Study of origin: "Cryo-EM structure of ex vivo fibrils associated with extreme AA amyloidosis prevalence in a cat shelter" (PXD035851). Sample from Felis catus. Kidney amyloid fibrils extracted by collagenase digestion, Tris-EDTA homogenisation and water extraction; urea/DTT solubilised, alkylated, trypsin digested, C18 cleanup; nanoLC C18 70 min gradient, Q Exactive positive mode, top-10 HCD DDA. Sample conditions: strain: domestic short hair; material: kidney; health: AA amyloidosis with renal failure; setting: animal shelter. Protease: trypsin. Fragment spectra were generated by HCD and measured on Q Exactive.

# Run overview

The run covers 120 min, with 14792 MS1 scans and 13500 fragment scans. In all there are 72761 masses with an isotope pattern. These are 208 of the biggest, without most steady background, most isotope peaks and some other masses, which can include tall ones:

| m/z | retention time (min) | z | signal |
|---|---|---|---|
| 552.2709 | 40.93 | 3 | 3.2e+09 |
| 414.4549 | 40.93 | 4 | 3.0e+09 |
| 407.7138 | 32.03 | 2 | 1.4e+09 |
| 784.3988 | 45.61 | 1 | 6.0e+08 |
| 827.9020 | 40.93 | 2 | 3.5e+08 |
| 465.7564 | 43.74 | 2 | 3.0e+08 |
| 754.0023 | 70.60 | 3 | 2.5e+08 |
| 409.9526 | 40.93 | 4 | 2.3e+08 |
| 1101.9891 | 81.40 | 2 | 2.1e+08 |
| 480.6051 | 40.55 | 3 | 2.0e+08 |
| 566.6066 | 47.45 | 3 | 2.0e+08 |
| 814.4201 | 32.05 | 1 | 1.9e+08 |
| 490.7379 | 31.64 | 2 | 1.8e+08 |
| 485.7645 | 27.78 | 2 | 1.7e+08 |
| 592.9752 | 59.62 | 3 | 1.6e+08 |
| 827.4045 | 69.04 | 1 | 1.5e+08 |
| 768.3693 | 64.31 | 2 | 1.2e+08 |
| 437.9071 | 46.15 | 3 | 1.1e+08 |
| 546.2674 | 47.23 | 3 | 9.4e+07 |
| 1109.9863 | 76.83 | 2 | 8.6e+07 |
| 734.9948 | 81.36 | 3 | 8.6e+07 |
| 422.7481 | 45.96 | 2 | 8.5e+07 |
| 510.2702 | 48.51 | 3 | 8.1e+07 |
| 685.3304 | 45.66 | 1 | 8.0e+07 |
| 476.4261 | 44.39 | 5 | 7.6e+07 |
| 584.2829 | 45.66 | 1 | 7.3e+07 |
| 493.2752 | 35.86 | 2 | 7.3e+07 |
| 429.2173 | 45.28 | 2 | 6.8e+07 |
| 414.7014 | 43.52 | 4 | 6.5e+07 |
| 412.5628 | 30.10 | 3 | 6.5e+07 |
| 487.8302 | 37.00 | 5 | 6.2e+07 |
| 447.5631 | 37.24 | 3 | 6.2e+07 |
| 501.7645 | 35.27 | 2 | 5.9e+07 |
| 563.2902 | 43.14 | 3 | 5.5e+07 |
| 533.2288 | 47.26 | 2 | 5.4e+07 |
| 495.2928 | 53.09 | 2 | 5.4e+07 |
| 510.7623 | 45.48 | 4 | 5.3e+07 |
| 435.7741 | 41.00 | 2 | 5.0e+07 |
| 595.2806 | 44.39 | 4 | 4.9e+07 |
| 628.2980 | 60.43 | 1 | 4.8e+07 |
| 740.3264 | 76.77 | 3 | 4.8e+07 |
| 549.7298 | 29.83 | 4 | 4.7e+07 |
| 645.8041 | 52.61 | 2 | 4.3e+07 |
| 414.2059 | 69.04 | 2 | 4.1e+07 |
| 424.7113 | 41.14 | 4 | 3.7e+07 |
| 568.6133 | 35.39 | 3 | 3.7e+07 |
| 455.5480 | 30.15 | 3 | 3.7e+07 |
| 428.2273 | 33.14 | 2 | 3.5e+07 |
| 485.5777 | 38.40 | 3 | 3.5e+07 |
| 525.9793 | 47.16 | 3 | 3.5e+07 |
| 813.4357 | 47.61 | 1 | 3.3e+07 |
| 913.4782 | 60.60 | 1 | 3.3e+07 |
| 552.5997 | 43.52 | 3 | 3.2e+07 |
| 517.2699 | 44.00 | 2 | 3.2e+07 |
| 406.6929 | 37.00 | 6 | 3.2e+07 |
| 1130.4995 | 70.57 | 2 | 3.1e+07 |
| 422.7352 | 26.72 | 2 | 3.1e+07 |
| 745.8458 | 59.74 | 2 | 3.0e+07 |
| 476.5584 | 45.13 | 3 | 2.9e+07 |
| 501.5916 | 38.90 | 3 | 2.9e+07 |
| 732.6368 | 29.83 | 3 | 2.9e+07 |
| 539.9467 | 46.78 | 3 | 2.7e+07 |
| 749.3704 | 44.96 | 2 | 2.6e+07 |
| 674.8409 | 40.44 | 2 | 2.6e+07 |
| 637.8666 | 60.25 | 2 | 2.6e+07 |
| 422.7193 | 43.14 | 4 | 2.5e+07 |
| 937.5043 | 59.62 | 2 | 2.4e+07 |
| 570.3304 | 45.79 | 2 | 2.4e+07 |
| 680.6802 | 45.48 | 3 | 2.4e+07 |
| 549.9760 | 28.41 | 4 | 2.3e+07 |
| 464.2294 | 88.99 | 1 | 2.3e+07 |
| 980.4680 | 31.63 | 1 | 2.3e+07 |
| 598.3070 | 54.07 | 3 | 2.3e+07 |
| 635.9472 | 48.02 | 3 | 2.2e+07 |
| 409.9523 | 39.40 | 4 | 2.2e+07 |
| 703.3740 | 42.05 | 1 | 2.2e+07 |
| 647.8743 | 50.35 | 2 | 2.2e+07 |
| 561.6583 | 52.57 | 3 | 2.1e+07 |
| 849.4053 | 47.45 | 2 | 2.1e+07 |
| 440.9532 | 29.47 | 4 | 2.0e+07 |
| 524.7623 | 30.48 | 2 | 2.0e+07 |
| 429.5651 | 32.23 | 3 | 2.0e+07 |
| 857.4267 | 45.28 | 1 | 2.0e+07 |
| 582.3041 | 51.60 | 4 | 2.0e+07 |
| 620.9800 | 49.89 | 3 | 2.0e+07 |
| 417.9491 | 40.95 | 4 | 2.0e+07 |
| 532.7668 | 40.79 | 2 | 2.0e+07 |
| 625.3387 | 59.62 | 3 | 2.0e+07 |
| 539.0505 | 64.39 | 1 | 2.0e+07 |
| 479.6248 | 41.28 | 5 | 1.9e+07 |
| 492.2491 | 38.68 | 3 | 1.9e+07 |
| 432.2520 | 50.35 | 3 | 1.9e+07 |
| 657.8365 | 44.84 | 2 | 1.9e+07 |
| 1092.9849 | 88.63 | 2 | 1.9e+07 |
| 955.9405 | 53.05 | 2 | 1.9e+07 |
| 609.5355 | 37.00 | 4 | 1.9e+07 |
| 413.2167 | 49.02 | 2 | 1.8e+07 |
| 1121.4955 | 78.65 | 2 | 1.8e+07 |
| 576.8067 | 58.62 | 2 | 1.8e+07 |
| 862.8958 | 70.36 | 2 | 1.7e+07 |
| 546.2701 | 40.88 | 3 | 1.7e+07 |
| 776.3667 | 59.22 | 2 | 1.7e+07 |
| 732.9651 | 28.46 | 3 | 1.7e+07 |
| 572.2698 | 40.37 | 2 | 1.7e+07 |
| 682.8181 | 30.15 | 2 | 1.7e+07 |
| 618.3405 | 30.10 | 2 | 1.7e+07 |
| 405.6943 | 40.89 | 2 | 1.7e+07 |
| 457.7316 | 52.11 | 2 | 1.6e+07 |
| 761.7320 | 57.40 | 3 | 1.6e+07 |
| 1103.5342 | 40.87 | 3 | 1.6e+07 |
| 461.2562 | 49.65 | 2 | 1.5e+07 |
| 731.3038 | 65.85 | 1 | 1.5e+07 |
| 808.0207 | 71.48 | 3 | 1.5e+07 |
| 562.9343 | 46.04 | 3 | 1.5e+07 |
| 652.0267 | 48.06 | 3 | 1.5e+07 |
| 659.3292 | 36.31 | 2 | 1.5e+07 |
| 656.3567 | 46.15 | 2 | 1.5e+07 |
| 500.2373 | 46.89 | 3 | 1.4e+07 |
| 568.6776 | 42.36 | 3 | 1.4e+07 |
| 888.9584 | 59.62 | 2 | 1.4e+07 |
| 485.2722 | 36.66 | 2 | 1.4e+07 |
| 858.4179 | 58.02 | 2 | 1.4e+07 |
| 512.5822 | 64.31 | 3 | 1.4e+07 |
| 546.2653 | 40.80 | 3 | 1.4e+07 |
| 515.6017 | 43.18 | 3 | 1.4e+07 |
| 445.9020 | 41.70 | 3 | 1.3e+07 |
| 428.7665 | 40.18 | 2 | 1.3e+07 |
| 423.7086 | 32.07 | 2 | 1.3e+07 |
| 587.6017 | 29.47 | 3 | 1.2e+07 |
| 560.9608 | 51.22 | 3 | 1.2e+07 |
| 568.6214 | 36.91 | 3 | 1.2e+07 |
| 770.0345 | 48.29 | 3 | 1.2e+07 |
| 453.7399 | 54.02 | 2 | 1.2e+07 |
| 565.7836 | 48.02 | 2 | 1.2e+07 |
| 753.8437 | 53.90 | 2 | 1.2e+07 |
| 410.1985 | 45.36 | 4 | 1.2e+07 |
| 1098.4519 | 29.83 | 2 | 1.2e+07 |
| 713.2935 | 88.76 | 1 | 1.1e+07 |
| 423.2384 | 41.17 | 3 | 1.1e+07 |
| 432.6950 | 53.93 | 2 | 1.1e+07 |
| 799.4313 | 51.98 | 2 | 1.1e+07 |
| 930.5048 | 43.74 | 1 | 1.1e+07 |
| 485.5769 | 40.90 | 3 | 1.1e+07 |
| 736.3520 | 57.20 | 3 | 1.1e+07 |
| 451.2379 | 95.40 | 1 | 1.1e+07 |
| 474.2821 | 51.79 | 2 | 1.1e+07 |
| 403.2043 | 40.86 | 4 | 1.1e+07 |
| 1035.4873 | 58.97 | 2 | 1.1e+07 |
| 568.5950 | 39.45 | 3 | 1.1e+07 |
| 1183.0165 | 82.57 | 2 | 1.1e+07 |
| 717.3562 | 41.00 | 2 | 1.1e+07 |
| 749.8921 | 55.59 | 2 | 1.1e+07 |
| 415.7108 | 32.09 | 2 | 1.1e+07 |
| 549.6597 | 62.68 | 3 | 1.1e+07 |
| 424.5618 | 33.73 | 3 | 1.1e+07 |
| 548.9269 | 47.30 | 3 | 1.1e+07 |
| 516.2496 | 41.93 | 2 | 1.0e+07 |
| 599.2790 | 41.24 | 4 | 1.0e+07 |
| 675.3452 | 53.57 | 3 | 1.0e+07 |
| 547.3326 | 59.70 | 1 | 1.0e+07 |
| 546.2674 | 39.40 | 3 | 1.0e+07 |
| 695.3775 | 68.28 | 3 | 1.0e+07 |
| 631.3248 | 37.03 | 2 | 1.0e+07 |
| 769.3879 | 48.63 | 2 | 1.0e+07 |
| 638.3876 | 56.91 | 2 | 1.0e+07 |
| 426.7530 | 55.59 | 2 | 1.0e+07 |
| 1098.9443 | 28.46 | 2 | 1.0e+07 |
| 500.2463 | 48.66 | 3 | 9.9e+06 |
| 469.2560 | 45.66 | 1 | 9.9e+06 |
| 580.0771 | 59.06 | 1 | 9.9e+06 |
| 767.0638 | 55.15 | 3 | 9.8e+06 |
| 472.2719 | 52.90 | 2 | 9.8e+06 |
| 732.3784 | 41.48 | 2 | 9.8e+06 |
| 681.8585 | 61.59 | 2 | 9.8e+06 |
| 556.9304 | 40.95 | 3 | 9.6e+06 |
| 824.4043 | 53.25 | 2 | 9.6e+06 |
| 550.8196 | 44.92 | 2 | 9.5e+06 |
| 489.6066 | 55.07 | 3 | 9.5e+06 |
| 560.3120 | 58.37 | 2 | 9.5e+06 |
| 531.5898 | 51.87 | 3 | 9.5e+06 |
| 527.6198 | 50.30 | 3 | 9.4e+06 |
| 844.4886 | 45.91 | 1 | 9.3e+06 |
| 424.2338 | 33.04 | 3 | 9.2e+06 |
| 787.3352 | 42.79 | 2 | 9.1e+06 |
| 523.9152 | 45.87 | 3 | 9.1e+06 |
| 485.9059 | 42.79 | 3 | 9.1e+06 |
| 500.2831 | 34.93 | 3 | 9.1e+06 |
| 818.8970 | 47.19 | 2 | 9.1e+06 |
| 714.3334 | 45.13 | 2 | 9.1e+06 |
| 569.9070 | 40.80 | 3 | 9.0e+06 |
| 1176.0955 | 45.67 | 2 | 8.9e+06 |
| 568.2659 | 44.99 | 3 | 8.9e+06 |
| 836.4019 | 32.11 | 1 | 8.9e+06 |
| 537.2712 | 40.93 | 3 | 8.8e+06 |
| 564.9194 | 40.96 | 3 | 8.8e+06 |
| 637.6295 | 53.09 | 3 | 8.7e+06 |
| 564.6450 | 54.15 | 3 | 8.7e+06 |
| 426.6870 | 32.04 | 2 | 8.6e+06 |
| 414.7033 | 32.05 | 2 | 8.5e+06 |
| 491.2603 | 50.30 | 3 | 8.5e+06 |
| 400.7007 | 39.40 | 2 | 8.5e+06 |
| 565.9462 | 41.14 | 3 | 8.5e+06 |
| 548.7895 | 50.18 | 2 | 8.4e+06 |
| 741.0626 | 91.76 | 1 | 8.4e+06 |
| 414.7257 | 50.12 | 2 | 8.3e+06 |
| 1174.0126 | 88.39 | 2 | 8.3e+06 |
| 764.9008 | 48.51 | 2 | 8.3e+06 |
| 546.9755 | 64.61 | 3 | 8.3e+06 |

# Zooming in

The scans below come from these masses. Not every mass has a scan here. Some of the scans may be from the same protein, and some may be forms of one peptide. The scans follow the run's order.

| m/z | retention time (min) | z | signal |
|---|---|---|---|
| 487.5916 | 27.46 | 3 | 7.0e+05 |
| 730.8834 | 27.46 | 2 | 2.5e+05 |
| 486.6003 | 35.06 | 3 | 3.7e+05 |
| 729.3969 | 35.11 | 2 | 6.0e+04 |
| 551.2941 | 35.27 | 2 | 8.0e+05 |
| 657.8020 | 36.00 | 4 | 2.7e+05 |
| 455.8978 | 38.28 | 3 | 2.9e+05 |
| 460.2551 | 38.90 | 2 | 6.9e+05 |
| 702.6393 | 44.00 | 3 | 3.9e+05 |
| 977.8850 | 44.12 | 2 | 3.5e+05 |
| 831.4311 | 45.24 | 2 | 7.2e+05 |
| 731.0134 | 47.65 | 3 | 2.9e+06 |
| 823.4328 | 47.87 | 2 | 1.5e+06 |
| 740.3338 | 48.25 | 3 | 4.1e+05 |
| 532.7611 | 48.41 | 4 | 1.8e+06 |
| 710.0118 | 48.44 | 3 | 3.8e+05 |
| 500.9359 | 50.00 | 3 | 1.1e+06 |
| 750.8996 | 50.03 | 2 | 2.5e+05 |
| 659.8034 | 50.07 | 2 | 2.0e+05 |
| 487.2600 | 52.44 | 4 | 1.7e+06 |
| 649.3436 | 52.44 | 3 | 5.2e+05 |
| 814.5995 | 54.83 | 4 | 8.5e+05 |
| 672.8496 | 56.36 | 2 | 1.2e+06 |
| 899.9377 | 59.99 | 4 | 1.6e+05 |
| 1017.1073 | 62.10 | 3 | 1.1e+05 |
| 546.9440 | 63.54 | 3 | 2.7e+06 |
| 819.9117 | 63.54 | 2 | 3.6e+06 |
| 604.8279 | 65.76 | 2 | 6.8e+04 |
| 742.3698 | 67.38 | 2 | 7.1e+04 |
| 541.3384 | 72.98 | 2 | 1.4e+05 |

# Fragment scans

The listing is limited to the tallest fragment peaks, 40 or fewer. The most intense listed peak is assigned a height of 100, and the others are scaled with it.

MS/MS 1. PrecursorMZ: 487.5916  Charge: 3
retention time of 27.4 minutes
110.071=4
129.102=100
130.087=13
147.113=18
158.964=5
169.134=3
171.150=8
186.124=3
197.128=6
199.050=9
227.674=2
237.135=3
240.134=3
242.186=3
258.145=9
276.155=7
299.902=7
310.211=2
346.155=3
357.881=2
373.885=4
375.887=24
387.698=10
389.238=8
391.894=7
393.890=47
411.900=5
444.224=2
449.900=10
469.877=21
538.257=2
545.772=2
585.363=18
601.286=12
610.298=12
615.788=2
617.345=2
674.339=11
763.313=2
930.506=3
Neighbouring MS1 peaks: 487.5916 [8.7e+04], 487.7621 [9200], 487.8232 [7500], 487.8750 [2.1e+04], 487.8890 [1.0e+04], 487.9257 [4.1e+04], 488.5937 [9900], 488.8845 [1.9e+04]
What each peak is: y(1) = 147.11, y(2) = 276.16, y(3) = 389.24, y(5) = 585.36, y(8) = 930.51, y(9)++ = 545.77, y(10)++ = 610.30, y(11)++ = 674.34, y(11)+++ = 449.90, b(2) = 242.19, y(1)-H2O = 129.10, y(1)-NH3 = 130.09, y(2)-H2O = 258.15, y(10)-H2O++ = 601.29, int(PVL) = 310.21, int(C(+57.02)GK) = 346.16
Candidate: LKEC(+57.02)C(+57.02)GKPVLEK (prob. 99%)

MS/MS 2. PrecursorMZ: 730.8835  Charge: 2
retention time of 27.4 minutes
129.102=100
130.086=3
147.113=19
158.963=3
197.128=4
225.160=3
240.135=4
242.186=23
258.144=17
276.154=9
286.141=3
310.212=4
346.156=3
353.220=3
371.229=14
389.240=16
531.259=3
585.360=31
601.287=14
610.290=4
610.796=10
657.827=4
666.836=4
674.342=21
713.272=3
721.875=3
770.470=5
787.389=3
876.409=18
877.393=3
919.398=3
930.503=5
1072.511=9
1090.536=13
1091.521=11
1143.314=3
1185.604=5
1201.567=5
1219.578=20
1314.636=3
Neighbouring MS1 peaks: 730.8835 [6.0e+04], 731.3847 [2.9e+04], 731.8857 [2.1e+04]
The same neutral mass as scan 1, in a different charge state and at about the same time. Recurring here: scan 1's b(2), y(1), y(2), y(3), y(5), y(8), y(10)++ and y(11)++.
What each peak is: y(1) = 147.11, y(2) = 276.15, y(3) = 389.24, y(5) = 585.36, y(7) = 770.47, y(8) = 930.50, y(9) = 1090.54, y(10) = 1219.58, y(10)++ = 610.29, y(11)++ = 674.34, b(2) = 242.19, b(3) = 371.23, b(4) = 531.26, b(7) = 876.41, b(9) = 1072.51, b(10) = 1185.60, b(11) = 1314.64, b(11)++ = 657.83, y(1)-H2O = 129.10, y(1)-NH3 = 130.09, y(2)-H2O = 258.14, y(10)-H2O = 1201.57, y(10)-H2O++ = 601.29, b(2)-NH3 = 225.16, b(3)-H2O = 353.22, parent-H2O++ = 721.88, int(PV) = 197.13, int(PVL) = 310.21, int(C(+57.02)GK) = 346.16
Candidate: LKEC(+57.02)C(+57.02)GKPVLEK (prob. 99%)

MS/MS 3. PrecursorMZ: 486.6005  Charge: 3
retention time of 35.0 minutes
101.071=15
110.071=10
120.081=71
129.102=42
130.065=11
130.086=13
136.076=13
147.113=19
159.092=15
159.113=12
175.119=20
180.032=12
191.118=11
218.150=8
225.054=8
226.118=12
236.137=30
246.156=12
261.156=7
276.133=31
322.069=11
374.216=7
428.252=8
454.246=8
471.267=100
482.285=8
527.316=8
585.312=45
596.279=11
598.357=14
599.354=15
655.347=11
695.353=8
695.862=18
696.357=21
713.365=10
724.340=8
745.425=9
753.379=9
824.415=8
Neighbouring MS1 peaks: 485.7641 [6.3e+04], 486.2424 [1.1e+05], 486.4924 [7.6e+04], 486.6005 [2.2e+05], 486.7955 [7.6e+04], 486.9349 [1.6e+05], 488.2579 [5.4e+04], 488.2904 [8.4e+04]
What each peak is: y(1) = 175.12, y(2) = 246.16, y(3) = 374.22, y(4) = 471.27, y(4)++ = 236.14, y(5) = 585.31, y(6) = 713.37, b(4) = 428.25, b(5) = 527.32, b(6) = 598.36, b(7) = 745.43, y(4)-NH3 = 454.25, int(PQ) = 226.12, int(FQ) = 276.13, Imm-Q = 101.07, Imm-F = 120.08
Candidate: IDKAVAFQNPQAR (prob. 99%)

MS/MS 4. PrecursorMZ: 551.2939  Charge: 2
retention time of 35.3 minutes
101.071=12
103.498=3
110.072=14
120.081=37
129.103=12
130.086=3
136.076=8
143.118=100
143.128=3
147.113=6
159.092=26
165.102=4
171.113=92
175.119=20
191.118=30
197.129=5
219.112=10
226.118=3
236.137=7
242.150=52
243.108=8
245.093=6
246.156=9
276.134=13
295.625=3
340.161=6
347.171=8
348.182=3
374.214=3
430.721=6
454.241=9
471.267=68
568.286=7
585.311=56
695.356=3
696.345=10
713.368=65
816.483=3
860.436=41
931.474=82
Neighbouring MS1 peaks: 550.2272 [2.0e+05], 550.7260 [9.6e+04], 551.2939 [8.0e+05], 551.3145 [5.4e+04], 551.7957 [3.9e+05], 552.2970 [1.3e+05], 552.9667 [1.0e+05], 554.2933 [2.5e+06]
Against scan 3, the neutral mass is about 356.21 Da lighter. Recurring here: scan 3's y(1), y(2), y(3), y(4), y(5) and y(6). Shifted by that mass: that scan's b(5) to 171.11 (b(2) here), b(6) to 242.15 (b(3) here).
What each peak is: y(1) = 175.12, y(2) = 246.16, y(3) = 374.21, y(4) = 471.27, y(5) = 585.31, y(6) = 713.37, y(7) = 860.44, y(7)++ = 430.72, y(8) = 931.47, b(2) = 171.11, b(3) = 242.15, y(4)-NH3 = 454.24, y(5)-NH3 = 568.29, y(6)-NH3 = 696.35, a(2) = 143.12, int(AF-CO) = 191.12, int(AF) = 219.11, int(PQ) = 226.12, int(QN) = 243.11, int(FQ) = 276.13, int(QNP) = 340.16, int(AFQ) = 347.17, Imm-Q = 101.07, Imm-F = 120.08
Candidate: AVAFQNPQAR (prob. 99%)

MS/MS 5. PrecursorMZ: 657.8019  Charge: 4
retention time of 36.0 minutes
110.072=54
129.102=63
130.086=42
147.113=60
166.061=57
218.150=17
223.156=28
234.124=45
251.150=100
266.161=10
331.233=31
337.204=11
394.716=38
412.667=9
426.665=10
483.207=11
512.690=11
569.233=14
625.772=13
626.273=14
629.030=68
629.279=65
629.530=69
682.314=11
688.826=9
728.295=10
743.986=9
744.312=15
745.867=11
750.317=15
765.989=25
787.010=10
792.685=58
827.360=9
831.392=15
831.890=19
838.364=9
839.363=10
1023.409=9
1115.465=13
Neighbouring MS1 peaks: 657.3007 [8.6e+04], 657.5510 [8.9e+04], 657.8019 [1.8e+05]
What each peak is: y(1) = 147.11, y(2) = 218.15, y(3) = 331.23, y(6)++ = 337.20, y(7)++ = 394.72, y(12)++ = 688.83, y(15)++ = 831.39, y(20)+++ = 792.69, y(21)+++ = 838.36, y(21)++++ = 629.03, b(2) = 251.15, b(7)++ = 483.21, b(9)++ = 569.23, b(10)++ = 625.77, b(11)++ = 682.31, b(19)+++ = 765.99, b(21)+++ = 827.36, y(1)-H2O = 129.10, y(1)-NH3 = 130.09, y(19)-H2O++ = 1115.47, a(2) = 223.16, int(HK) = 266.16, Imm-H = 110.07, b(10)++ iso1 = 626.27, y(21)++++ iso1 = 629.28, y(21)++++ iso2 = 629.53, y(15)++ iso1 = 831.89
Candidate: IHKEC(+57.02)C(+57.02)HGDLLEC(+57.02)ADDRADLAK picked at isotope +2 (prob. 99%)

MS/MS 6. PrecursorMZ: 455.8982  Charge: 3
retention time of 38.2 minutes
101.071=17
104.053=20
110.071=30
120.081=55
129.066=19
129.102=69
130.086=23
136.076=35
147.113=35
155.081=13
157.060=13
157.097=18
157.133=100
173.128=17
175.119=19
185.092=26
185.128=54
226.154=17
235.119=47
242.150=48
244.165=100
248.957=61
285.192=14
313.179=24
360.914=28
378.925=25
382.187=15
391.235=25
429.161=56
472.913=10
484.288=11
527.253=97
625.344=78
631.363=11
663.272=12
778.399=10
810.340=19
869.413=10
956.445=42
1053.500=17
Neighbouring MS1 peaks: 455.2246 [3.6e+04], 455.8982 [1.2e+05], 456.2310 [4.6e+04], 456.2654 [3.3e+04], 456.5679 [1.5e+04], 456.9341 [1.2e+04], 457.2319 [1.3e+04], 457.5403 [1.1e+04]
What each peak is: y(1) = 147.11, y(2) = 244.17, y(3) = 391.24, y(5) = 625.34, y(5)++ = 313.18, y(7) = 869.41, y(8) = 956.45, y(9) = 1053.50, y(9)++ = 527.25, b(2) = 185.13, b(3) = 242.15, y(1)-H2O = 129.10, y(1)-NH3 = 130.09, y(2)-H2O = 226.15, a(2) = 157.13, int(AG-CO) = 101.07, int(AG) = 129.07, int(PS-CO) = 157.10, int(PS) = 185.09, int(PH) = 235.12, int(PHF) = 382.19, int(PSED) = 429.16, int(PSEDPH) = 663.27, Imm-H = 110.07, Imm-F = 120.08
Candidate: LAGAPSEDPHFPK (prob. 99%)

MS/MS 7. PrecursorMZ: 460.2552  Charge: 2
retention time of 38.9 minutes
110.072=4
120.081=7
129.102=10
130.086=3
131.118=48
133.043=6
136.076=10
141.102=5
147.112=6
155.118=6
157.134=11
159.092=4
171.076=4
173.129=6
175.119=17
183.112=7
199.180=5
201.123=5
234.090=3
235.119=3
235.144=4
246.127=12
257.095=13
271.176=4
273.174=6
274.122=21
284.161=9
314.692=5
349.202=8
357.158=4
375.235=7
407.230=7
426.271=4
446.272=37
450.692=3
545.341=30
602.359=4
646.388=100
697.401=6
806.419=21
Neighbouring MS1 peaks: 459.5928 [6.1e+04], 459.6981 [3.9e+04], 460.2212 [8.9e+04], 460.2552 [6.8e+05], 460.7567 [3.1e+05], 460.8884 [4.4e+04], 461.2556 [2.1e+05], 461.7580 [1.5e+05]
What each peak is: y(1) = 175.12, y(3) = 375.24, y(4) = 446.27, y(5) = 545.34, y(5)++ = 273.17, y(6) = 646.39, y(7) = 806.42, b(2) = 274.12, y(2)-NH3 = 271.18, y(6)-H2O++ = 314.69, b(3)-H2O = 357.16, a(2) = 246.13, int(TV-CO) = 173.13, int(TV-H2O) = 183.11, int(TV) = 201.12, Imm-C(cam) = 133.04
Candidate: LC(+57.02)TVASLR (prob. 99%)

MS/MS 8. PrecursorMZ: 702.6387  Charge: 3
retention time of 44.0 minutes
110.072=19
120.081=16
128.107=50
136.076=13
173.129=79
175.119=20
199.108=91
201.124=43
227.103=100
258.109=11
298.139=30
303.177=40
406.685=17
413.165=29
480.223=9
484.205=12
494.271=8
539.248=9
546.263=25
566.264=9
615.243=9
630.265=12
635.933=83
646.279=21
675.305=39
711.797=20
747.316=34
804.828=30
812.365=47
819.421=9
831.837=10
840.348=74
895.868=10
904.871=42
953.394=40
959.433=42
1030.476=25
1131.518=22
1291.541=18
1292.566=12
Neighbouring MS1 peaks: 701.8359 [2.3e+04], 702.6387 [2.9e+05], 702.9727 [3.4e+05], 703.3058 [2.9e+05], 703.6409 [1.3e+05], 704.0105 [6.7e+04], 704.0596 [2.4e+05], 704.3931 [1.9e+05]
What each peak is: y(1) = 175.12, y(2) = 303.18, y(4) = 546.26, y(5) = 675.31, y(6) = 812.37, y(6)++ = 406.69, y(7) = 959.43, y(7)++ = 480.22, y(8) = 1030.48, y(9) = 1131.52, y(9)++ = 566.26, y(10) = 1291.54, y(10)++ = 646.28, y(11)++ = 711.80, y(12)++ = 747.32, y(13)++ = 804.83, y(14)++ = 840.35, y(15)++ = 904.87, y(16)++ = 953.39, y(16)+++ = 635.93, b(2) = 201.12, y(14)-NH3++ = 831.84, y(15)-H2O++ = 895.87, a(2) = 173.13, int(TP) = 199.11, int(PE) = 227.10, int(EQ) = 258.11, int(PEA) = 298.14, int(PEAD) = 413.17, int(PEADA) = 484.21, int(PEADAM) = 615.24, Imm-H = 110.07, Imm-F = 120.08
Candidate: VTPEADAMC(+57.02)TAFHENEQR (prob. 99%)

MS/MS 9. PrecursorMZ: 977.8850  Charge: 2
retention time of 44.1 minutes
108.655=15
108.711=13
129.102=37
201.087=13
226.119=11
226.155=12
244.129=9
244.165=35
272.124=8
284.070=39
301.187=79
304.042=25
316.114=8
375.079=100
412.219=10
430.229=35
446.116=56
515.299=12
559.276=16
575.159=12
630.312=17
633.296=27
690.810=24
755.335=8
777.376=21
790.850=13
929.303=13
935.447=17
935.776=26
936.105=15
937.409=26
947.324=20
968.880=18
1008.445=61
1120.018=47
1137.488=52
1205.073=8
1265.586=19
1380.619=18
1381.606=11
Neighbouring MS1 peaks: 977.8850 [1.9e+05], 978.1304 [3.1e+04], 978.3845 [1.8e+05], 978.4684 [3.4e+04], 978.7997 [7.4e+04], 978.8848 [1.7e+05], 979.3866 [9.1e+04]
What each peak is: y(2) = 244.17, y(3) = 301.19, y(4) = 430.23, y(5) = 559.28, y(6) = 630.31, y(7) = 777.38, y(8) = 937.41, y(9) = 1008.45, y(10) = 1137.49, y(11) = 1265.59, y(11)++ = 633.30, y(12) = 1380.62, y(12)++ = 690.81, y(13)++ = 755.34, y(14)++ = 790.85, b(2) = 304.04, b(3) = 375.08, b(4) = 446.12, b(5) = 575.16, b(8) = 947.32, y(1)-H2O = 129.10, y(2)-H2O = 226.16, y(4)-H2O = 412.22, parent-H2O++ = 968.88, int(AE) = 201.09, int(DK) = 244.13, int(AAE) = 272.12, int(AED) = 316.11
Candidate: C(+39.99)C(+57.02)AAEDKEAC(+57.02)FAEEGPK (prob. 90%)

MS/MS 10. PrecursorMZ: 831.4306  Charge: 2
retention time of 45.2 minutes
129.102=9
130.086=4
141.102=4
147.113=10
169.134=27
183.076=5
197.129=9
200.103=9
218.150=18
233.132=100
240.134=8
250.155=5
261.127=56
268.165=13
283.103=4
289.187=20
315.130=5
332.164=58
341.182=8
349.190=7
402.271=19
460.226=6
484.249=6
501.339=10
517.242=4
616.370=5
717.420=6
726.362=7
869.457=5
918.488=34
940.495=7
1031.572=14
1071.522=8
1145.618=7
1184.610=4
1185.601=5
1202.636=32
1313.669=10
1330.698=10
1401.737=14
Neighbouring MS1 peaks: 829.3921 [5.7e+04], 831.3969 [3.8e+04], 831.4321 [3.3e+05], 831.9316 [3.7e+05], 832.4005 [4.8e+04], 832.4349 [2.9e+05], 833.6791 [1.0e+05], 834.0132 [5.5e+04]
What each peak is: y(1) = 147.11, y(2) = 218.15, y(3) = 289.19, y(4) = 402.27, y(5) = 501.34, y(6) = 616.37, y(7) = 717.42, y(9) = 918.49, y(10) = 1031.57, y(11) = 1145.62, y(12) = 1202.64, y(13) = 1330.70, y(14) = 1401.74, b(2) = 261.13, b(3) = 332.16, b(4) = 460.23, b(5) = 517.24, y(1)-H2O = 129.10, y(1)-NH3 = 130.09, y(12)-NH3 = 1185.60, y(13)-NH3 = 1313.67, b(2)-CH4SO = 197.13, b(3)-CH4SO = 268.17, b(7)-H2O = 726.36, a(2) = 233.13, int(AQ) = 200.10
Candidate: M(+15.99)IAQGNLSNTDVLAAK (prob. 99%)

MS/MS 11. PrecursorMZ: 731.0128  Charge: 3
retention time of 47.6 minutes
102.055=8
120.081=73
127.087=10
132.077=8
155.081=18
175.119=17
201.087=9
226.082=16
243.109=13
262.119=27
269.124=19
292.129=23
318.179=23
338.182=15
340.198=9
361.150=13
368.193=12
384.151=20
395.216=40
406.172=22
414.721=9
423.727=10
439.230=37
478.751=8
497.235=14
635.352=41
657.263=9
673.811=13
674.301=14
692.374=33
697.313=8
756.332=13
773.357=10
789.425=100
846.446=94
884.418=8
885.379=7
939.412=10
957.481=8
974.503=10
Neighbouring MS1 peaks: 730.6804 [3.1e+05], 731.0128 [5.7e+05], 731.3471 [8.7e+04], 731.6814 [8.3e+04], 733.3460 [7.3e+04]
What each peak is: no assignments
Candidate: not identified

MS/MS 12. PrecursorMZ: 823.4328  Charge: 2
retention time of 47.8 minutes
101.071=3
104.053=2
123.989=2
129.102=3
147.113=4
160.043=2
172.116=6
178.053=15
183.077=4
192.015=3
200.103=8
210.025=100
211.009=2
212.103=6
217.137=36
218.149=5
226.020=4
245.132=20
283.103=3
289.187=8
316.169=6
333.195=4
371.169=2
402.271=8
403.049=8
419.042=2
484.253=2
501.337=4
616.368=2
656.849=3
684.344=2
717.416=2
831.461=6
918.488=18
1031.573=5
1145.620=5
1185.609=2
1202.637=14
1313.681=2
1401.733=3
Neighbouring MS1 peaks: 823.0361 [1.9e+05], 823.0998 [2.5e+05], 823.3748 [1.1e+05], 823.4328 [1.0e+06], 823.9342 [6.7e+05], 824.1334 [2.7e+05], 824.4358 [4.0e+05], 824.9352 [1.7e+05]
Against scan 10, the neutral mass is about 16.00 Da lighter. The peaks in common include that scan's y(5), y(6), y(7), y(9), y(10), y(11), y(12) and y(14). Shifted by that mass: that scan's b(2) to 245.13, b(3) to 316.17.
What each peak is: y(1) = 147.11, y(2) = 218.15, y(3) = 289.19, y(4) = 402.27, y(5) = 501.34, y(6) = 616.37, y(7) = 717.42, y(8) = 831.46, y(9) = 918.49, y(10) = 1031.57, y(11) = 1145.62, y(12) = 1202.64, y(14) = 1401.73, b(2) = 245.13, b(3) = 316.17, y(1)-H2O = 129.10, y(12)-NH3 = 1185.61, y(13)-H2O++ = 656.85, a(2) = 217.14, int(AQ) = 200.10, int(AQGN) = 371.17, Imm-Q = 101.07, Imm-M = 104.05
Candidate: MIAQGNLSNTDVLAAK (prob. 99%)

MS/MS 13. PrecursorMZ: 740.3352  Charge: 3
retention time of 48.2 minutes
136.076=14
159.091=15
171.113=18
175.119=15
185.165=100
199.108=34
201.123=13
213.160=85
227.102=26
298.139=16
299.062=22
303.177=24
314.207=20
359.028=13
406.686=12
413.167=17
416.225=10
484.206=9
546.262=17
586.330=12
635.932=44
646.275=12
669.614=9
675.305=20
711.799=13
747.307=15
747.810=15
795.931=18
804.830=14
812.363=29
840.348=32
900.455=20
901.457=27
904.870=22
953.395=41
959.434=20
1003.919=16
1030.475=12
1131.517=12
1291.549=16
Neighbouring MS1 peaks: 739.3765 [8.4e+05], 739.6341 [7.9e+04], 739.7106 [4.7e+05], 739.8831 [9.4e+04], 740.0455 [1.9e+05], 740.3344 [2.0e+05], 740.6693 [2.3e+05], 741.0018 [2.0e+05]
Compared with scan 8, this peptide measures about 113.09 Da heavier. The peaks in common include scan 8's y(10), y(10)++, y(11)++, y(13)++, y(14)++, y(15)++, y(16)++ and y(16)+++. Shifted by that mass: scan 8's b(2) to 314.21 (b(3) here).
What each peak is: y(1) = 175.12, y(2) = 303.18, y(4) = 546.26, y(5) = 675.31, y(6) = 812.36, y(6)++ = 406.69, y(7) = 959.43, y(8) = 1030.48, y(9) = 1131.52, y(10) = 1291.55, y(10)++ = 646.28, y(11)++ = 711.80, y(13)++ = 804.83, y(14)++ = 840.35, y(15)++ = 904.87, y(16)++ = 953.40, y(16)+++ = 635.93, y(17)++ = 1003.92, y(17)+++ = 669.61, b(2) = 213.16, b(3) = 314.21, a(2) = 185.17, int(TP-CO) = 171.11, int(TP) = 199.11, int(VT) = 201.12, int(PE) = 227.10, int(PEA) = 298.14, int(PEAD) = 413.17, int(PEADA) = 484.21
Candidate: LVTPEADAMC(+57.02)TAFHENEQR (prob. 99%)

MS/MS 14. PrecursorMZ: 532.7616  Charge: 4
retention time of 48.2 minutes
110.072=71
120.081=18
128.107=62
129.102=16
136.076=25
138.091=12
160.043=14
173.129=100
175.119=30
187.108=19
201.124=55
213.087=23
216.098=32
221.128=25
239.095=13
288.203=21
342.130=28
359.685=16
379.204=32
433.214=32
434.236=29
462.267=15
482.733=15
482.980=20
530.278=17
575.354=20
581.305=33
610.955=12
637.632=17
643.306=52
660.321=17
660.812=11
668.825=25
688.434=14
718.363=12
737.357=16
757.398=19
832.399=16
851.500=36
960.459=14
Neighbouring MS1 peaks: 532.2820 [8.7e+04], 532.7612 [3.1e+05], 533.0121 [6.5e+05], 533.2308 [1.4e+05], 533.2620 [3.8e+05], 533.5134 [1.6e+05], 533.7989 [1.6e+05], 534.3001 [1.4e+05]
What each peak is: y(1) = 175.12, y(4) = 434.24, y(5) = 581.31, y(6) = 718.36, y(6)++ = 359.69, y(7) = 832.40, y(8) = 960.46, y(11)++ = 668.83, y(12)++ = 737.36, y(15)+++ = 610.96, y(16)+++ = 643.31, y(16)++++ = 482.73, b(2) = 201.12, a(2) = 173.13, int(PD) = 213.09, int(PDE) = 342.13, Imm-H = 110.07, Imm-F = 120.08, Imm-Y = 136.08, y(16)++++ iso1 = 482.98
Candidate: VTPDELHNYVQNHFTSAR (prob. 99%)

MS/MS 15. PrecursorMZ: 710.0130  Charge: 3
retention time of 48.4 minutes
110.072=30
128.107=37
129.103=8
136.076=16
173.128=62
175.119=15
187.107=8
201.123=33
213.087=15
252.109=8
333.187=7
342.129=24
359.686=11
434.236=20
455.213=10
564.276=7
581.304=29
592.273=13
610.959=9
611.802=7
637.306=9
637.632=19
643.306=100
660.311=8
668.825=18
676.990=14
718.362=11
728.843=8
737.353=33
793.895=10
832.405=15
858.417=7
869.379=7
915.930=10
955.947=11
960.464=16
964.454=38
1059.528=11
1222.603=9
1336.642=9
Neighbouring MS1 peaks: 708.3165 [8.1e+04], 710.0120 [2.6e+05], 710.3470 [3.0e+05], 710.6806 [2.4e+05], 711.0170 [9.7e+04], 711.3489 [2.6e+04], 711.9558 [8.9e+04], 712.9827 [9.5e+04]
Same neutral mass as scan 14, at another charge and at about the same time. The peaks in common include scan 14's y(6), y(6)++, y(7), y(8), y(11)++, y(12)++, y(15)+++ and y(16)+++.
What each peak is: y(1) = 175.12, y(3) = 333.19, y(4) = 434.24, y(5) = 581.30, y(6) = 718.36, y(6)++ = 359.69, y(7) = 832.41, y(8) = 960.46, y(9) = 1059.53, y(10) = 1222.60, y(10)++ = 611.80, y(11) = 1336.64, y(11)++ = 668.83, y(12)++ = 737.35, y(13)++ = 793.90, y(14)++ = 858.42, y(15)++ = 915.93, y(15)+++ = 610.96, y(16)++ = 964.45, y(16)+++ = 643.31, y(17)+++ = 676.99, b(2) = 201.12, y(5)-NH3 = 564.28, y(11)-NH3++ = 660.31, y(12)-NH3++ = 728.84, y(16)-NH3++ = 955.95, a(2) = 173.13, int(PD) = 213.09, int(HN) = 252.11, int(PDE) = 342.13, int(PDEL) = 455.21, int(PDELH) = 592.27, Imm-H = 110.07, Imm-Y = 136.08
Candidate: VTPDELHNYVQNHFTSAR (prob. 99%)

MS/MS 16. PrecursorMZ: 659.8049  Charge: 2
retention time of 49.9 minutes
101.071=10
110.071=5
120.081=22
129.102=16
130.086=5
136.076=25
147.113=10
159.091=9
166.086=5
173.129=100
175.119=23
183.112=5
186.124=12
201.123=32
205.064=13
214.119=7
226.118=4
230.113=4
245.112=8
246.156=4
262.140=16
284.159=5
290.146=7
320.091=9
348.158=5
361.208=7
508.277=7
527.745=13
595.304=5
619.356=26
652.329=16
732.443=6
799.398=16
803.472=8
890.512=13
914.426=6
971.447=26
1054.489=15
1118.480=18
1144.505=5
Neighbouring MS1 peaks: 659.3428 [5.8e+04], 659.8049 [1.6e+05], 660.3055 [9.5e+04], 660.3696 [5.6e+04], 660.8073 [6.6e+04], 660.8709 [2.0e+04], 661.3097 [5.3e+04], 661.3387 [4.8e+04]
What each peak is: y(1) = 147.11, y(2) = 262.14, y(3) = 361.21, y(4) = 508.28, y(5) = 595.30, y(6) = 652.33, y(7) = 799.40, y(8) = 914.43, y(9) = 971.45, y(10) = 1118.48, b(2) = 201.12, b(3) = 348.16, y(1)-H2O = 129.10, y(1)-NH3 = 130.09, y(2)-NH3 = 245.11, y(10)-CH4SO = 1054.49, b(2)-H2O = 183.11, b(3)-CH4SO = 284.16, a(2) = 173.13, int(M(+15.99)G) = 205.06, int(M(+15.99)GD) = 320.09, Imm-F = 120.08
Candidate: TVM(+15.99)GDFGSFVDK (prob. 99%)

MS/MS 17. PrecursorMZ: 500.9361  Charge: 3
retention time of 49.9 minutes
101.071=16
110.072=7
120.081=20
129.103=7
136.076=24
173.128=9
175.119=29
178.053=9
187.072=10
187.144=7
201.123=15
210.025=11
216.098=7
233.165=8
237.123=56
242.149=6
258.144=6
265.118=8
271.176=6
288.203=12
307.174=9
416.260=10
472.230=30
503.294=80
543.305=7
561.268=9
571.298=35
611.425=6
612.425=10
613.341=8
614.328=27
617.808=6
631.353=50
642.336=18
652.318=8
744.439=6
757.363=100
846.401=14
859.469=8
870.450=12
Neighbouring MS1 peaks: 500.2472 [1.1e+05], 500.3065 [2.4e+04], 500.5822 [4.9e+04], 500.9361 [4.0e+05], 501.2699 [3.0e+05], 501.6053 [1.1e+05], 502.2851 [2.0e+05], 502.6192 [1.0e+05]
What each peak is: y(1) = 175.12, y(2) = 288.20, y(3) = 416.26, y(4) = 503.29, y(5) = 631.35, y(6) = 744.44, y(7) = 859.47, b(3) = 472.23, b(4) = 571.30, b(5) = 642.34, b(6) = 757.36, b(7) = 870.45, y(2)-NH3 = 271.18, y(5)-H2O = 613.34, y(5)-NH3 = 614.33, y(5)-H2O++ = 307.17, a(4) = 543.31, int(AD) = 187.07, int(QS) = 216.10, int(LQ) = 242.15, Imm-Q = 101.07
Candidate: RWEVADLQSQLR (prob. 99%)

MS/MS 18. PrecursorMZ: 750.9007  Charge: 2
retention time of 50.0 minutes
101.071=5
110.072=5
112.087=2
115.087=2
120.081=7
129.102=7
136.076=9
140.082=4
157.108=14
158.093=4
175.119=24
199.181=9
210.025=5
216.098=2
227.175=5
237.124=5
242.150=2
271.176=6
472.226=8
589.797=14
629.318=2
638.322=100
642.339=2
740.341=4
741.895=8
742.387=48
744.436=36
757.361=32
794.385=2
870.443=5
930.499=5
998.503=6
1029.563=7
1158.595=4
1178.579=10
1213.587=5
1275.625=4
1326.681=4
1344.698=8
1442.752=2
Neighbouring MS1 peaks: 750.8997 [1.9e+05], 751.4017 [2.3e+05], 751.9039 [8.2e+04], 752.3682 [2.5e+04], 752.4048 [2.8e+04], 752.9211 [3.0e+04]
The same neutral mass as scan 17, at another charge and at about the same time. Shared peaks include scan 17's b(3), b(5), b(6), b(7), y(1) and y(6).
What each peak is: y(1) = 175.12, y(6) = 744.44, y(8) = 930.50, y(9) = 1029.56, y(10) = 1158.60, y(11) = 1344.70, b(3) = 472.23, b(5) = 642.34, b(6) = 757.36, b(7) = 870.44, b(8) = 998.50, b(10) = 1213.59, b(11) = 1326.68, y(1)-H2O = 157.11, y(1)-NH3 = 158.09, y(2)-NH3 = 271.18, b(6)-NH3 = 740.34, parent-H2O++ = 741.90, parent-NH3++ = 742.39, int(QS) = 216.10, int(LQ) = 242.15, Imm-Q = 101.07, Imm-R-NH3 = 112.09
Candidate: RWEVADLQSQLR (prob. 99%)

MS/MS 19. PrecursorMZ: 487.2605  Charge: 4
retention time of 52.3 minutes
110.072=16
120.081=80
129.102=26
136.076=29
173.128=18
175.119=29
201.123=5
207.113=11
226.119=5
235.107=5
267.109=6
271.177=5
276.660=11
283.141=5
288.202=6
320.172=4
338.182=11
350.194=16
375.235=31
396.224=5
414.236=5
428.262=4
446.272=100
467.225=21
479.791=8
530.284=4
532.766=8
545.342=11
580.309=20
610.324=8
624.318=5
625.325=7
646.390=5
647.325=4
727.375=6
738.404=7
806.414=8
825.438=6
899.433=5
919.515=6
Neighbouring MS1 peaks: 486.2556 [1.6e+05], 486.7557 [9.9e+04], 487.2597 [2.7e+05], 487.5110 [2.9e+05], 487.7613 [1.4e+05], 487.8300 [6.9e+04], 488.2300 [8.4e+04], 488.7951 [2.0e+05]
Relative to scan 7, this peptide measures about 1026.52 Da heavier. Shared peaks include that scan's y(1), y(3), y(4), y(5), y(6) and y(7).
What each peak is: y(1) = 175.12, y(2) = 288.20, y(3) = 375.24, y(4) = 446.27, y(5) = 545.34, y(6) = 646.39, y(7) = 806.41, y(8) = 919.52, y(11)++ = 610.32, b(2) = 201.12, b(3) = 338.18, b(4) = 467.23, b(5) = 580.31, b(6) = 727.38, b(8) = 899.43, y(2)-NH3 = 271.18, y(4)-H2O = 428.26, b(3)-H2O = 320.17, a(2) = 173.13, int(HE) = 267.11, int(GDKL) = 414.24, Imm-H = 110.07, Imm-F = 120.08
Candidate: SLHELFGDKLC(+57.02)TVASLR (prob. 99%)

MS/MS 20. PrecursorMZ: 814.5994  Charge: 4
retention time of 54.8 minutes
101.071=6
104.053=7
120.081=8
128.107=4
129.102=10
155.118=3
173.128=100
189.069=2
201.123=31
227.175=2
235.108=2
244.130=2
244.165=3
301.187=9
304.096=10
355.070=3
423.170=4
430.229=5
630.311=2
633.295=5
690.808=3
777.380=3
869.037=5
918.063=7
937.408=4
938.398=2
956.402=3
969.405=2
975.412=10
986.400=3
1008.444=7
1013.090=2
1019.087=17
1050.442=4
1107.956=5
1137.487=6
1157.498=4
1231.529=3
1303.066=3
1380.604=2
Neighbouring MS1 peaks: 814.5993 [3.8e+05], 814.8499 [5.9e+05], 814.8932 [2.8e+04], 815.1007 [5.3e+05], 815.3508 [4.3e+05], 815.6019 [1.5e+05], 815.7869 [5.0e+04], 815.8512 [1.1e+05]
Compared with scan 9, this peptide measures about 1300.61 Da heavier. The peaks in common include scan 9's y(6), y(7), y(8), y(9), y(10), y(11)++, y(12) and y(12)++.
What each peak is: y(2) = 244.17, y(3) = 301.19, y(4) = 430.23, y(6) = 630.31, y(7) = 777.38, y(8) = 937.41, y(9) = 1008.44, y(10) = 1137.49, y(11)++ = 633.30, y(12) = 1380.60, y(12)++ = 690.81, y(17)++ = 986.40, y(18)++ = 1050.44, y(19)++ = 1107.96, y(20)++ = 1157.50, y(23)+++ = 869.04, y(24)+++ = 918.06, y(25)+++ = 956.40, y(26)+++ = 975.41, y(27)+++ = 1019.09, b(2) = 201.12, y(1)-H2O = 129.10, a(2) = 173.13, int(MG) = 189.07, int(SF) = 235.11, int(DK) = 244.13, int(MGD) = 304.10, Imm-M = 104.05, Imm-F = 120.08
Candidate: TVMGDFGSFVDKC(+57.02)C(+57.02)AAEDKEAC(+57.02)FAEEGPK (prob. 99%)

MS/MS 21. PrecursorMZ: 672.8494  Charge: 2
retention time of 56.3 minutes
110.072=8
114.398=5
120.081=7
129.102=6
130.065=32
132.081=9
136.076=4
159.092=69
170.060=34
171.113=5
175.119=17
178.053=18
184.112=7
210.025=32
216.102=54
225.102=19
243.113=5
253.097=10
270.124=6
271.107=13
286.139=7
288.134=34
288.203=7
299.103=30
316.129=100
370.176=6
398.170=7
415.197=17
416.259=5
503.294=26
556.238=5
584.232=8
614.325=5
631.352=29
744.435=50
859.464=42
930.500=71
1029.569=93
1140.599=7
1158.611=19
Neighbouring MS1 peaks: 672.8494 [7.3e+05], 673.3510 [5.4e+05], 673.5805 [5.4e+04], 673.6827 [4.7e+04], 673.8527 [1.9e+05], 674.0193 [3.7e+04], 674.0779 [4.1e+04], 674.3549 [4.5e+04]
Against scan 17, this peptide measures about 156.10 Da lighter. Shared peaks include that scan's y(1), y(2), y(3), y(4), y(5), y(6) and y(7). Shifted by that mass: that scan's b(3) to 316.13 (b(2) here), b(4) to 415.20 (b(3) here).
What each peak is: y(1) = 175.12, y(2) = 288.20, y(3) = 416.26, y(4) = 503.29, y(5) = 631.35, y(6) = 744.44, y(7) = 859.46, y(8) = 930.50, y(9) = 1029.57, y(10) = 1158.61, b(2) = 316.13, b(3) = 415.20, y(5)-NH3 = 614.33, y(10)-H2O = 1140.60, a(2) = 288.13, int(VA) = 171.11, int(VAD) = 286.14, Imm-W = 159.09
Candidate: WEVADLQSQLR (prob. 99%)

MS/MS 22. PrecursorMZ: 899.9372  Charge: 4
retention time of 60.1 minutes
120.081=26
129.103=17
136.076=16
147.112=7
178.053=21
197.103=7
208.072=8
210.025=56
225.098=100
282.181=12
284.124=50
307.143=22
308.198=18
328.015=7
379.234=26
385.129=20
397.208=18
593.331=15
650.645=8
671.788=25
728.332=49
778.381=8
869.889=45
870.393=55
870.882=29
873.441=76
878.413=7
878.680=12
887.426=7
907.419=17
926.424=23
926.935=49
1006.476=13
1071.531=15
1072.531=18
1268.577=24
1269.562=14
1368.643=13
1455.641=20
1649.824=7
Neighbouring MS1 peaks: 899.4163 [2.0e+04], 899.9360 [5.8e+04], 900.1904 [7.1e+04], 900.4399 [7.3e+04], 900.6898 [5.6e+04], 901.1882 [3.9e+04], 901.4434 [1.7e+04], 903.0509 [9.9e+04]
What each peak is: y(1) = 147.11, y(2) = 307.14, y(6) = 778.38, y(7) = 907.42, y(8) = 1006.48, y(10) = 1268.58, y(15)++ = 873.44, y(19)++ = 1071.53, b(2) = 225.10, b(3) = 385.13, b(11)++ = 671.79, b(12) = 1455.64, b(12)++ = 728.33, b(15)++ = 869.89, b(16)++ = 926.42, y(1)-H2O = 129.10, b(5)-H2O++ = 284.12, a(2) = 197.10, int(LPA) = 282.18, int(LPP) = 308.20, int(PPLA) = 379.23, int(LPAD) = 397.21, int(PPLAVD) = 593.33, Imm-F = 120.08, b(15)++ iso1 = 870.39
Candidate: SHC(+57.02)ISEVERDELPADLPPLAVDFVEDKEVC(+57.02)K (prob. 90%)

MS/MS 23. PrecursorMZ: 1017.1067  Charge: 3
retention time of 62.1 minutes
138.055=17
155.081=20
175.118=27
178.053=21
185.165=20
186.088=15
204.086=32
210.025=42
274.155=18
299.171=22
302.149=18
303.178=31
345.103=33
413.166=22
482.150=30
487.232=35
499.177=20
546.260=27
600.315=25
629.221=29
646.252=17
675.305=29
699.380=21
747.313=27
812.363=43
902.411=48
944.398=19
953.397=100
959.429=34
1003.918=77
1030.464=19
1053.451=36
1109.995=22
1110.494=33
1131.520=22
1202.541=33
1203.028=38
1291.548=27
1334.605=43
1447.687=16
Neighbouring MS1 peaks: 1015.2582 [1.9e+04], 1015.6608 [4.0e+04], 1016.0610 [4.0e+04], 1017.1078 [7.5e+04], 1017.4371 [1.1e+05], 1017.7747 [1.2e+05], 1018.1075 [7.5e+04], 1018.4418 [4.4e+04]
Compared with scan 13, this peptide measures about 830.31 Da heavier. The peaks in common include that scan's y(5), y(6), y(7), y(8), y(9), y(10), y(16)++ and y(17)++.
What each peak is: y(1) = 175.12, y(2) = 303.18, y(4) = 546.26, y(5) = 675.31, y(6) = 812.36, y(7) = 959.43, y(8) = 1030.46, y(9) = 1131.52, y(10) = 1291.55, y(12)++ = 747.31, y(16)++ = 953.40, y(17)++ = 1003.92, y(18)++ = 1053.45, y(19)++ = 1110.00, y(21)++ = 1202.54, y(24)+++ = 902.41, b(3) = 345.10, b(5) = 499.18, b(6) = 646.25, b(9) = 944.40, b(5)-NH3 = 482.15, b(6)-NH3 = 629.22, int(PG) = 155.08, int(GQ) = 186.09, int(GQL) = 299.17, int(PGF) = 302.15, int(PEAD) = 413.17, int(PGFGQ) = 487.23, int(PGFGQL) = 600.32, y(19)++ iso1 = 1110.49
Candidate: DDNPGFGQLVTPEADAMC(+57.02)TAFHENEQR (prob. 99%)

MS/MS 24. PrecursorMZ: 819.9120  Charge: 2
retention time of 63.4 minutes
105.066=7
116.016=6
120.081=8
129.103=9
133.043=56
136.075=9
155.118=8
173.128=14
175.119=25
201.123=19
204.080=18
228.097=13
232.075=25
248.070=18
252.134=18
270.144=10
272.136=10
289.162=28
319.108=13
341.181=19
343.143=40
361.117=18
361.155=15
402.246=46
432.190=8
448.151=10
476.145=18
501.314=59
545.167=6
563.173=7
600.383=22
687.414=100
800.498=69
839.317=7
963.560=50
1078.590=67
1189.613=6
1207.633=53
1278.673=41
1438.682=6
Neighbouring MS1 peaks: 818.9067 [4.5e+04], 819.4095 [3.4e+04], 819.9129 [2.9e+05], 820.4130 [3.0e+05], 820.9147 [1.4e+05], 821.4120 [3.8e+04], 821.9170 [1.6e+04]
What each peak is: y(1) = 175.12, y(2) = 289.16, y(3) = 402.25, y(4) = 501.31, y(5) = 600.38, y(6) = 687.41, y(7) = 800.50, y(8) = 963.56, y(9) = 1078.59, y(10) = 1207.63, y(11) = 1278.67, b(2) = 201.12, b(3) = 361.16, b(4) = 432.19, b(7) = 839.32, y(2)-NH3 = 272.14, y(10)-H2O = 1189.61, b(3)-H2O = 343.14, a(2) = 173.13, int(C(+57.02)A-CO) = 204.08, int(C(+57.02)A) = 232.08, int(SC(+57.02)) = 248.07, int(SC(+57.02)A) = 319.11, int(C(+57.02)AE) = 361.12, int(SC(+57.02)AE) = 448.15, int(C(+57.02)AED) = 476.15, Imm-C(cam) = 133.04, Imm-Y = 136.08
Candidate: LSC(+57.02)AEDYLSVVLNR (prob. 99%)

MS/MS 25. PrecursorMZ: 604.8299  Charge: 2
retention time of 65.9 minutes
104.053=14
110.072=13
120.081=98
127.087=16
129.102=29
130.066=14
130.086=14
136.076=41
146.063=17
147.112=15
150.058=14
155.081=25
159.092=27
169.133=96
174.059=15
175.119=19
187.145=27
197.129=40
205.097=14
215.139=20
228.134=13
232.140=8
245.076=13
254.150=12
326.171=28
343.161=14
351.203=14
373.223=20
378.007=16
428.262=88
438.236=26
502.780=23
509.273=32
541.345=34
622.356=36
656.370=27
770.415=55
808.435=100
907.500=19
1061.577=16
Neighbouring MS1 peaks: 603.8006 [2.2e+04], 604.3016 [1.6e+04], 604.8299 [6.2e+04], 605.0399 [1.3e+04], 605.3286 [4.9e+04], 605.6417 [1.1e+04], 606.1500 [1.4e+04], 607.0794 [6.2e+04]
What each peak is: y(1) = 147.11, y(3) = 351.20, y(4) = 438.24, y(5) = 509.27, y(6) = 622.36, y(7) = 808.44, y(8) = 907.50, y(9)++ = 502.78, y(10) = 1061.58, b(2) = 205.10, y(1)-H2O = 129.10, y(1)-NH3 = 130.09, int(GPV) = 254.15, Imm-F = 120.08, Imm-W = 159.09
Candidate: FGPVWLASFGK (prob. 99%)

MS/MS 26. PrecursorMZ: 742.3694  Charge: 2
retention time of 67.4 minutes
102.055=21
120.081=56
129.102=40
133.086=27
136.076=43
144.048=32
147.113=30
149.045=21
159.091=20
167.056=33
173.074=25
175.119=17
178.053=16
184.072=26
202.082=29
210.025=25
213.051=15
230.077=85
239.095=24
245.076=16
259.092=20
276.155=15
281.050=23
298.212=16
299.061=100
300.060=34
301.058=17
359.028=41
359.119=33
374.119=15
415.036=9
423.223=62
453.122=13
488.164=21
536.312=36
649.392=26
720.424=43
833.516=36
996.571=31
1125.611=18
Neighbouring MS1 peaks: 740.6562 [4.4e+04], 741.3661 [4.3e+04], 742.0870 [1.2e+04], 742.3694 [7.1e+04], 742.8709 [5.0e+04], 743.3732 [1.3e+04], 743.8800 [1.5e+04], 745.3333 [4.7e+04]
What each peak is: y(1) = 147.11, y(2) = 276.16, y(3) = 423.22, y(4) = 536.31, y(5) = 649.39, y(6) = 720.42, y(7) = 833.52, y(8) = 996.57, y(9) = 1125.61, b(2) = 230.08, b(3) = 359.12, b(4) = 488.16, y(1)-H2O = 129.10, b(2)-NH3 = 213.05, a(2) = 202.08, int(DE) = 245.08, int(EE) = 259.09, int(LAL) = 298.21, int(DEE) = 374.12, Imm-E = 102.06, Imm-F = 120.08, Imm-Y = 136.08
Candidate: NDEEYLALIFEK (prob. 99%)

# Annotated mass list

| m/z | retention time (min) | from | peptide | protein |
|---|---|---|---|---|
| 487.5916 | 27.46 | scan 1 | LKEC(+57.02)C(+57.02)GKPVLEK | ALB |
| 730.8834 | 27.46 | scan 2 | LKEC(+57.02)C(+57.02)GKPVLEK | ALB |
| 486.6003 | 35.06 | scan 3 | IDKAVAFQNPQAR | UQCRC2 |
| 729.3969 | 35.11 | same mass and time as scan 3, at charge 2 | IDKAVAFQNPQAR | UQCRC2 |
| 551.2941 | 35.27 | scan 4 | AVAFQNPQAR | UQCRC2 |
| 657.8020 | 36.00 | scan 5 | IHKEC(+57.02)C(+57.02)HGDLLEC(+57.02)ADDRADLAK picked at isotope +2 | ALB |
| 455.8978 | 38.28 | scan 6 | LAGAPSEDPHFPK | QSOX1 |
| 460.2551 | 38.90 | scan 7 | LC(+57.02)TVASLR | ALB |
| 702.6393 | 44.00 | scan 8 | VTPEADAMC(+57.02)TAFHENEQR | ALB |
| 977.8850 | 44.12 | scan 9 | C(+39.99)C(+57.02)AAEDKEAC(+57.02)FAEEGPK | ALB |
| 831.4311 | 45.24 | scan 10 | M(+15.99)IAQGNLSNTDVLAAK | UQCRC2 |
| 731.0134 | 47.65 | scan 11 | unassigned | - |
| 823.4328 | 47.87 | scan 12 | MIAQGNLSNTDVLAAK | UQCRC2 |
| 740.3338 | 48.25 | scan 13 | LVTPEADAMC(+57.02)TAFHENEQR | ALB |
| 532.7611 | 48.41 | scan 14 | VTPDELHNYVQNHFTSAR | UQCRC2 |
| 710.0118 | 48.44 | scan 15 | VTPDELHNYVQNHFTSAR | UQCRC2 |
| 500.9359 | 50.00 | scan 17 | RWEVADLQSQLR | UQCRC2 |
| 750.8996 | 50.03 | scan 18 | RWEVADLQSQLR | UQCRC2 |
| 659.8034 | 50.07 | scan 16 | TVM(+15.99)GDFGSFVDK | ALB |
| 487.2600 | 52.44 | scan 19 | SLHELFGDKLC(+57.02)TVASLR | a variant or close relative of ALB |
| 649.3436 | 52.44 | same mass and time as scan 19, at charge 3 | SLHELFGDKLC(+57.02)TVASLR | a variant or close relative of ALB |
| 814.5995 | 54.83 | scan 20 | TVMGDFGSFVDKC(+57.02)C(+57.02)AAEDKEAC(+57.02)FAEEGPK | ALB |
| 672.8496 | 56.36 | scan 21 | WEVADLQSQLR | UQCRC2 |
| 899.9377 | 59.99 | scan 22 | SHC(+57.02)ISEVERDELPADLPPLAVDFVEDKEVC(+57.02)K | ALB |
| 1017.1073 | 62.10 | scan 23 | DDNPGFGQLVTPEADAMC(+57.02)TAFHENEQR | ALB |
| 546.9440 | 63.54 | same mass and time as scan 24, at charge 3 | LSC(+57.02)AEDYLSVVLNR | ALB |
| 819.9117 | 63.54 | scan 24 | LSC(+57.02)AEDYLSVVLNR | ALB |
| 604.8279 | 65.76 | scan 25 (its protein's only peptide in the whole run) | FGPVWLASFGK | CYP27B1 (rests on one peptide) |
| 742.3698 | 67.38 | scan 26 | NDEEYLALIFEK | QSOX1 |
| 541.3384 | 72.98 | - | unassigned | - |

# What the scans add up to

- Scans 1, 2, 5, 7, 8, 9, 13, 16, 19, 20, 22, 23 and 24: 12 peptides of Albumin (ALB, P49064) or of its close relatives.
- Scans 3, 4, 10, 12, 14, 15, 17, 18 and 21: 6 peptides of Ubiquinol-cytochrome c reductase core protein 2 (UQCRC2, A0ABI7YQ76). These scans cover residues 148-172, 200-217 and 360-375 of its 453 residues.
- Scans 6 and 26: 2 peptides of Sulfhydryl oxidase (QSOX1, A0ABI7WBG7). These scans cover residues 283-294 and 588-600 of its 835 residues.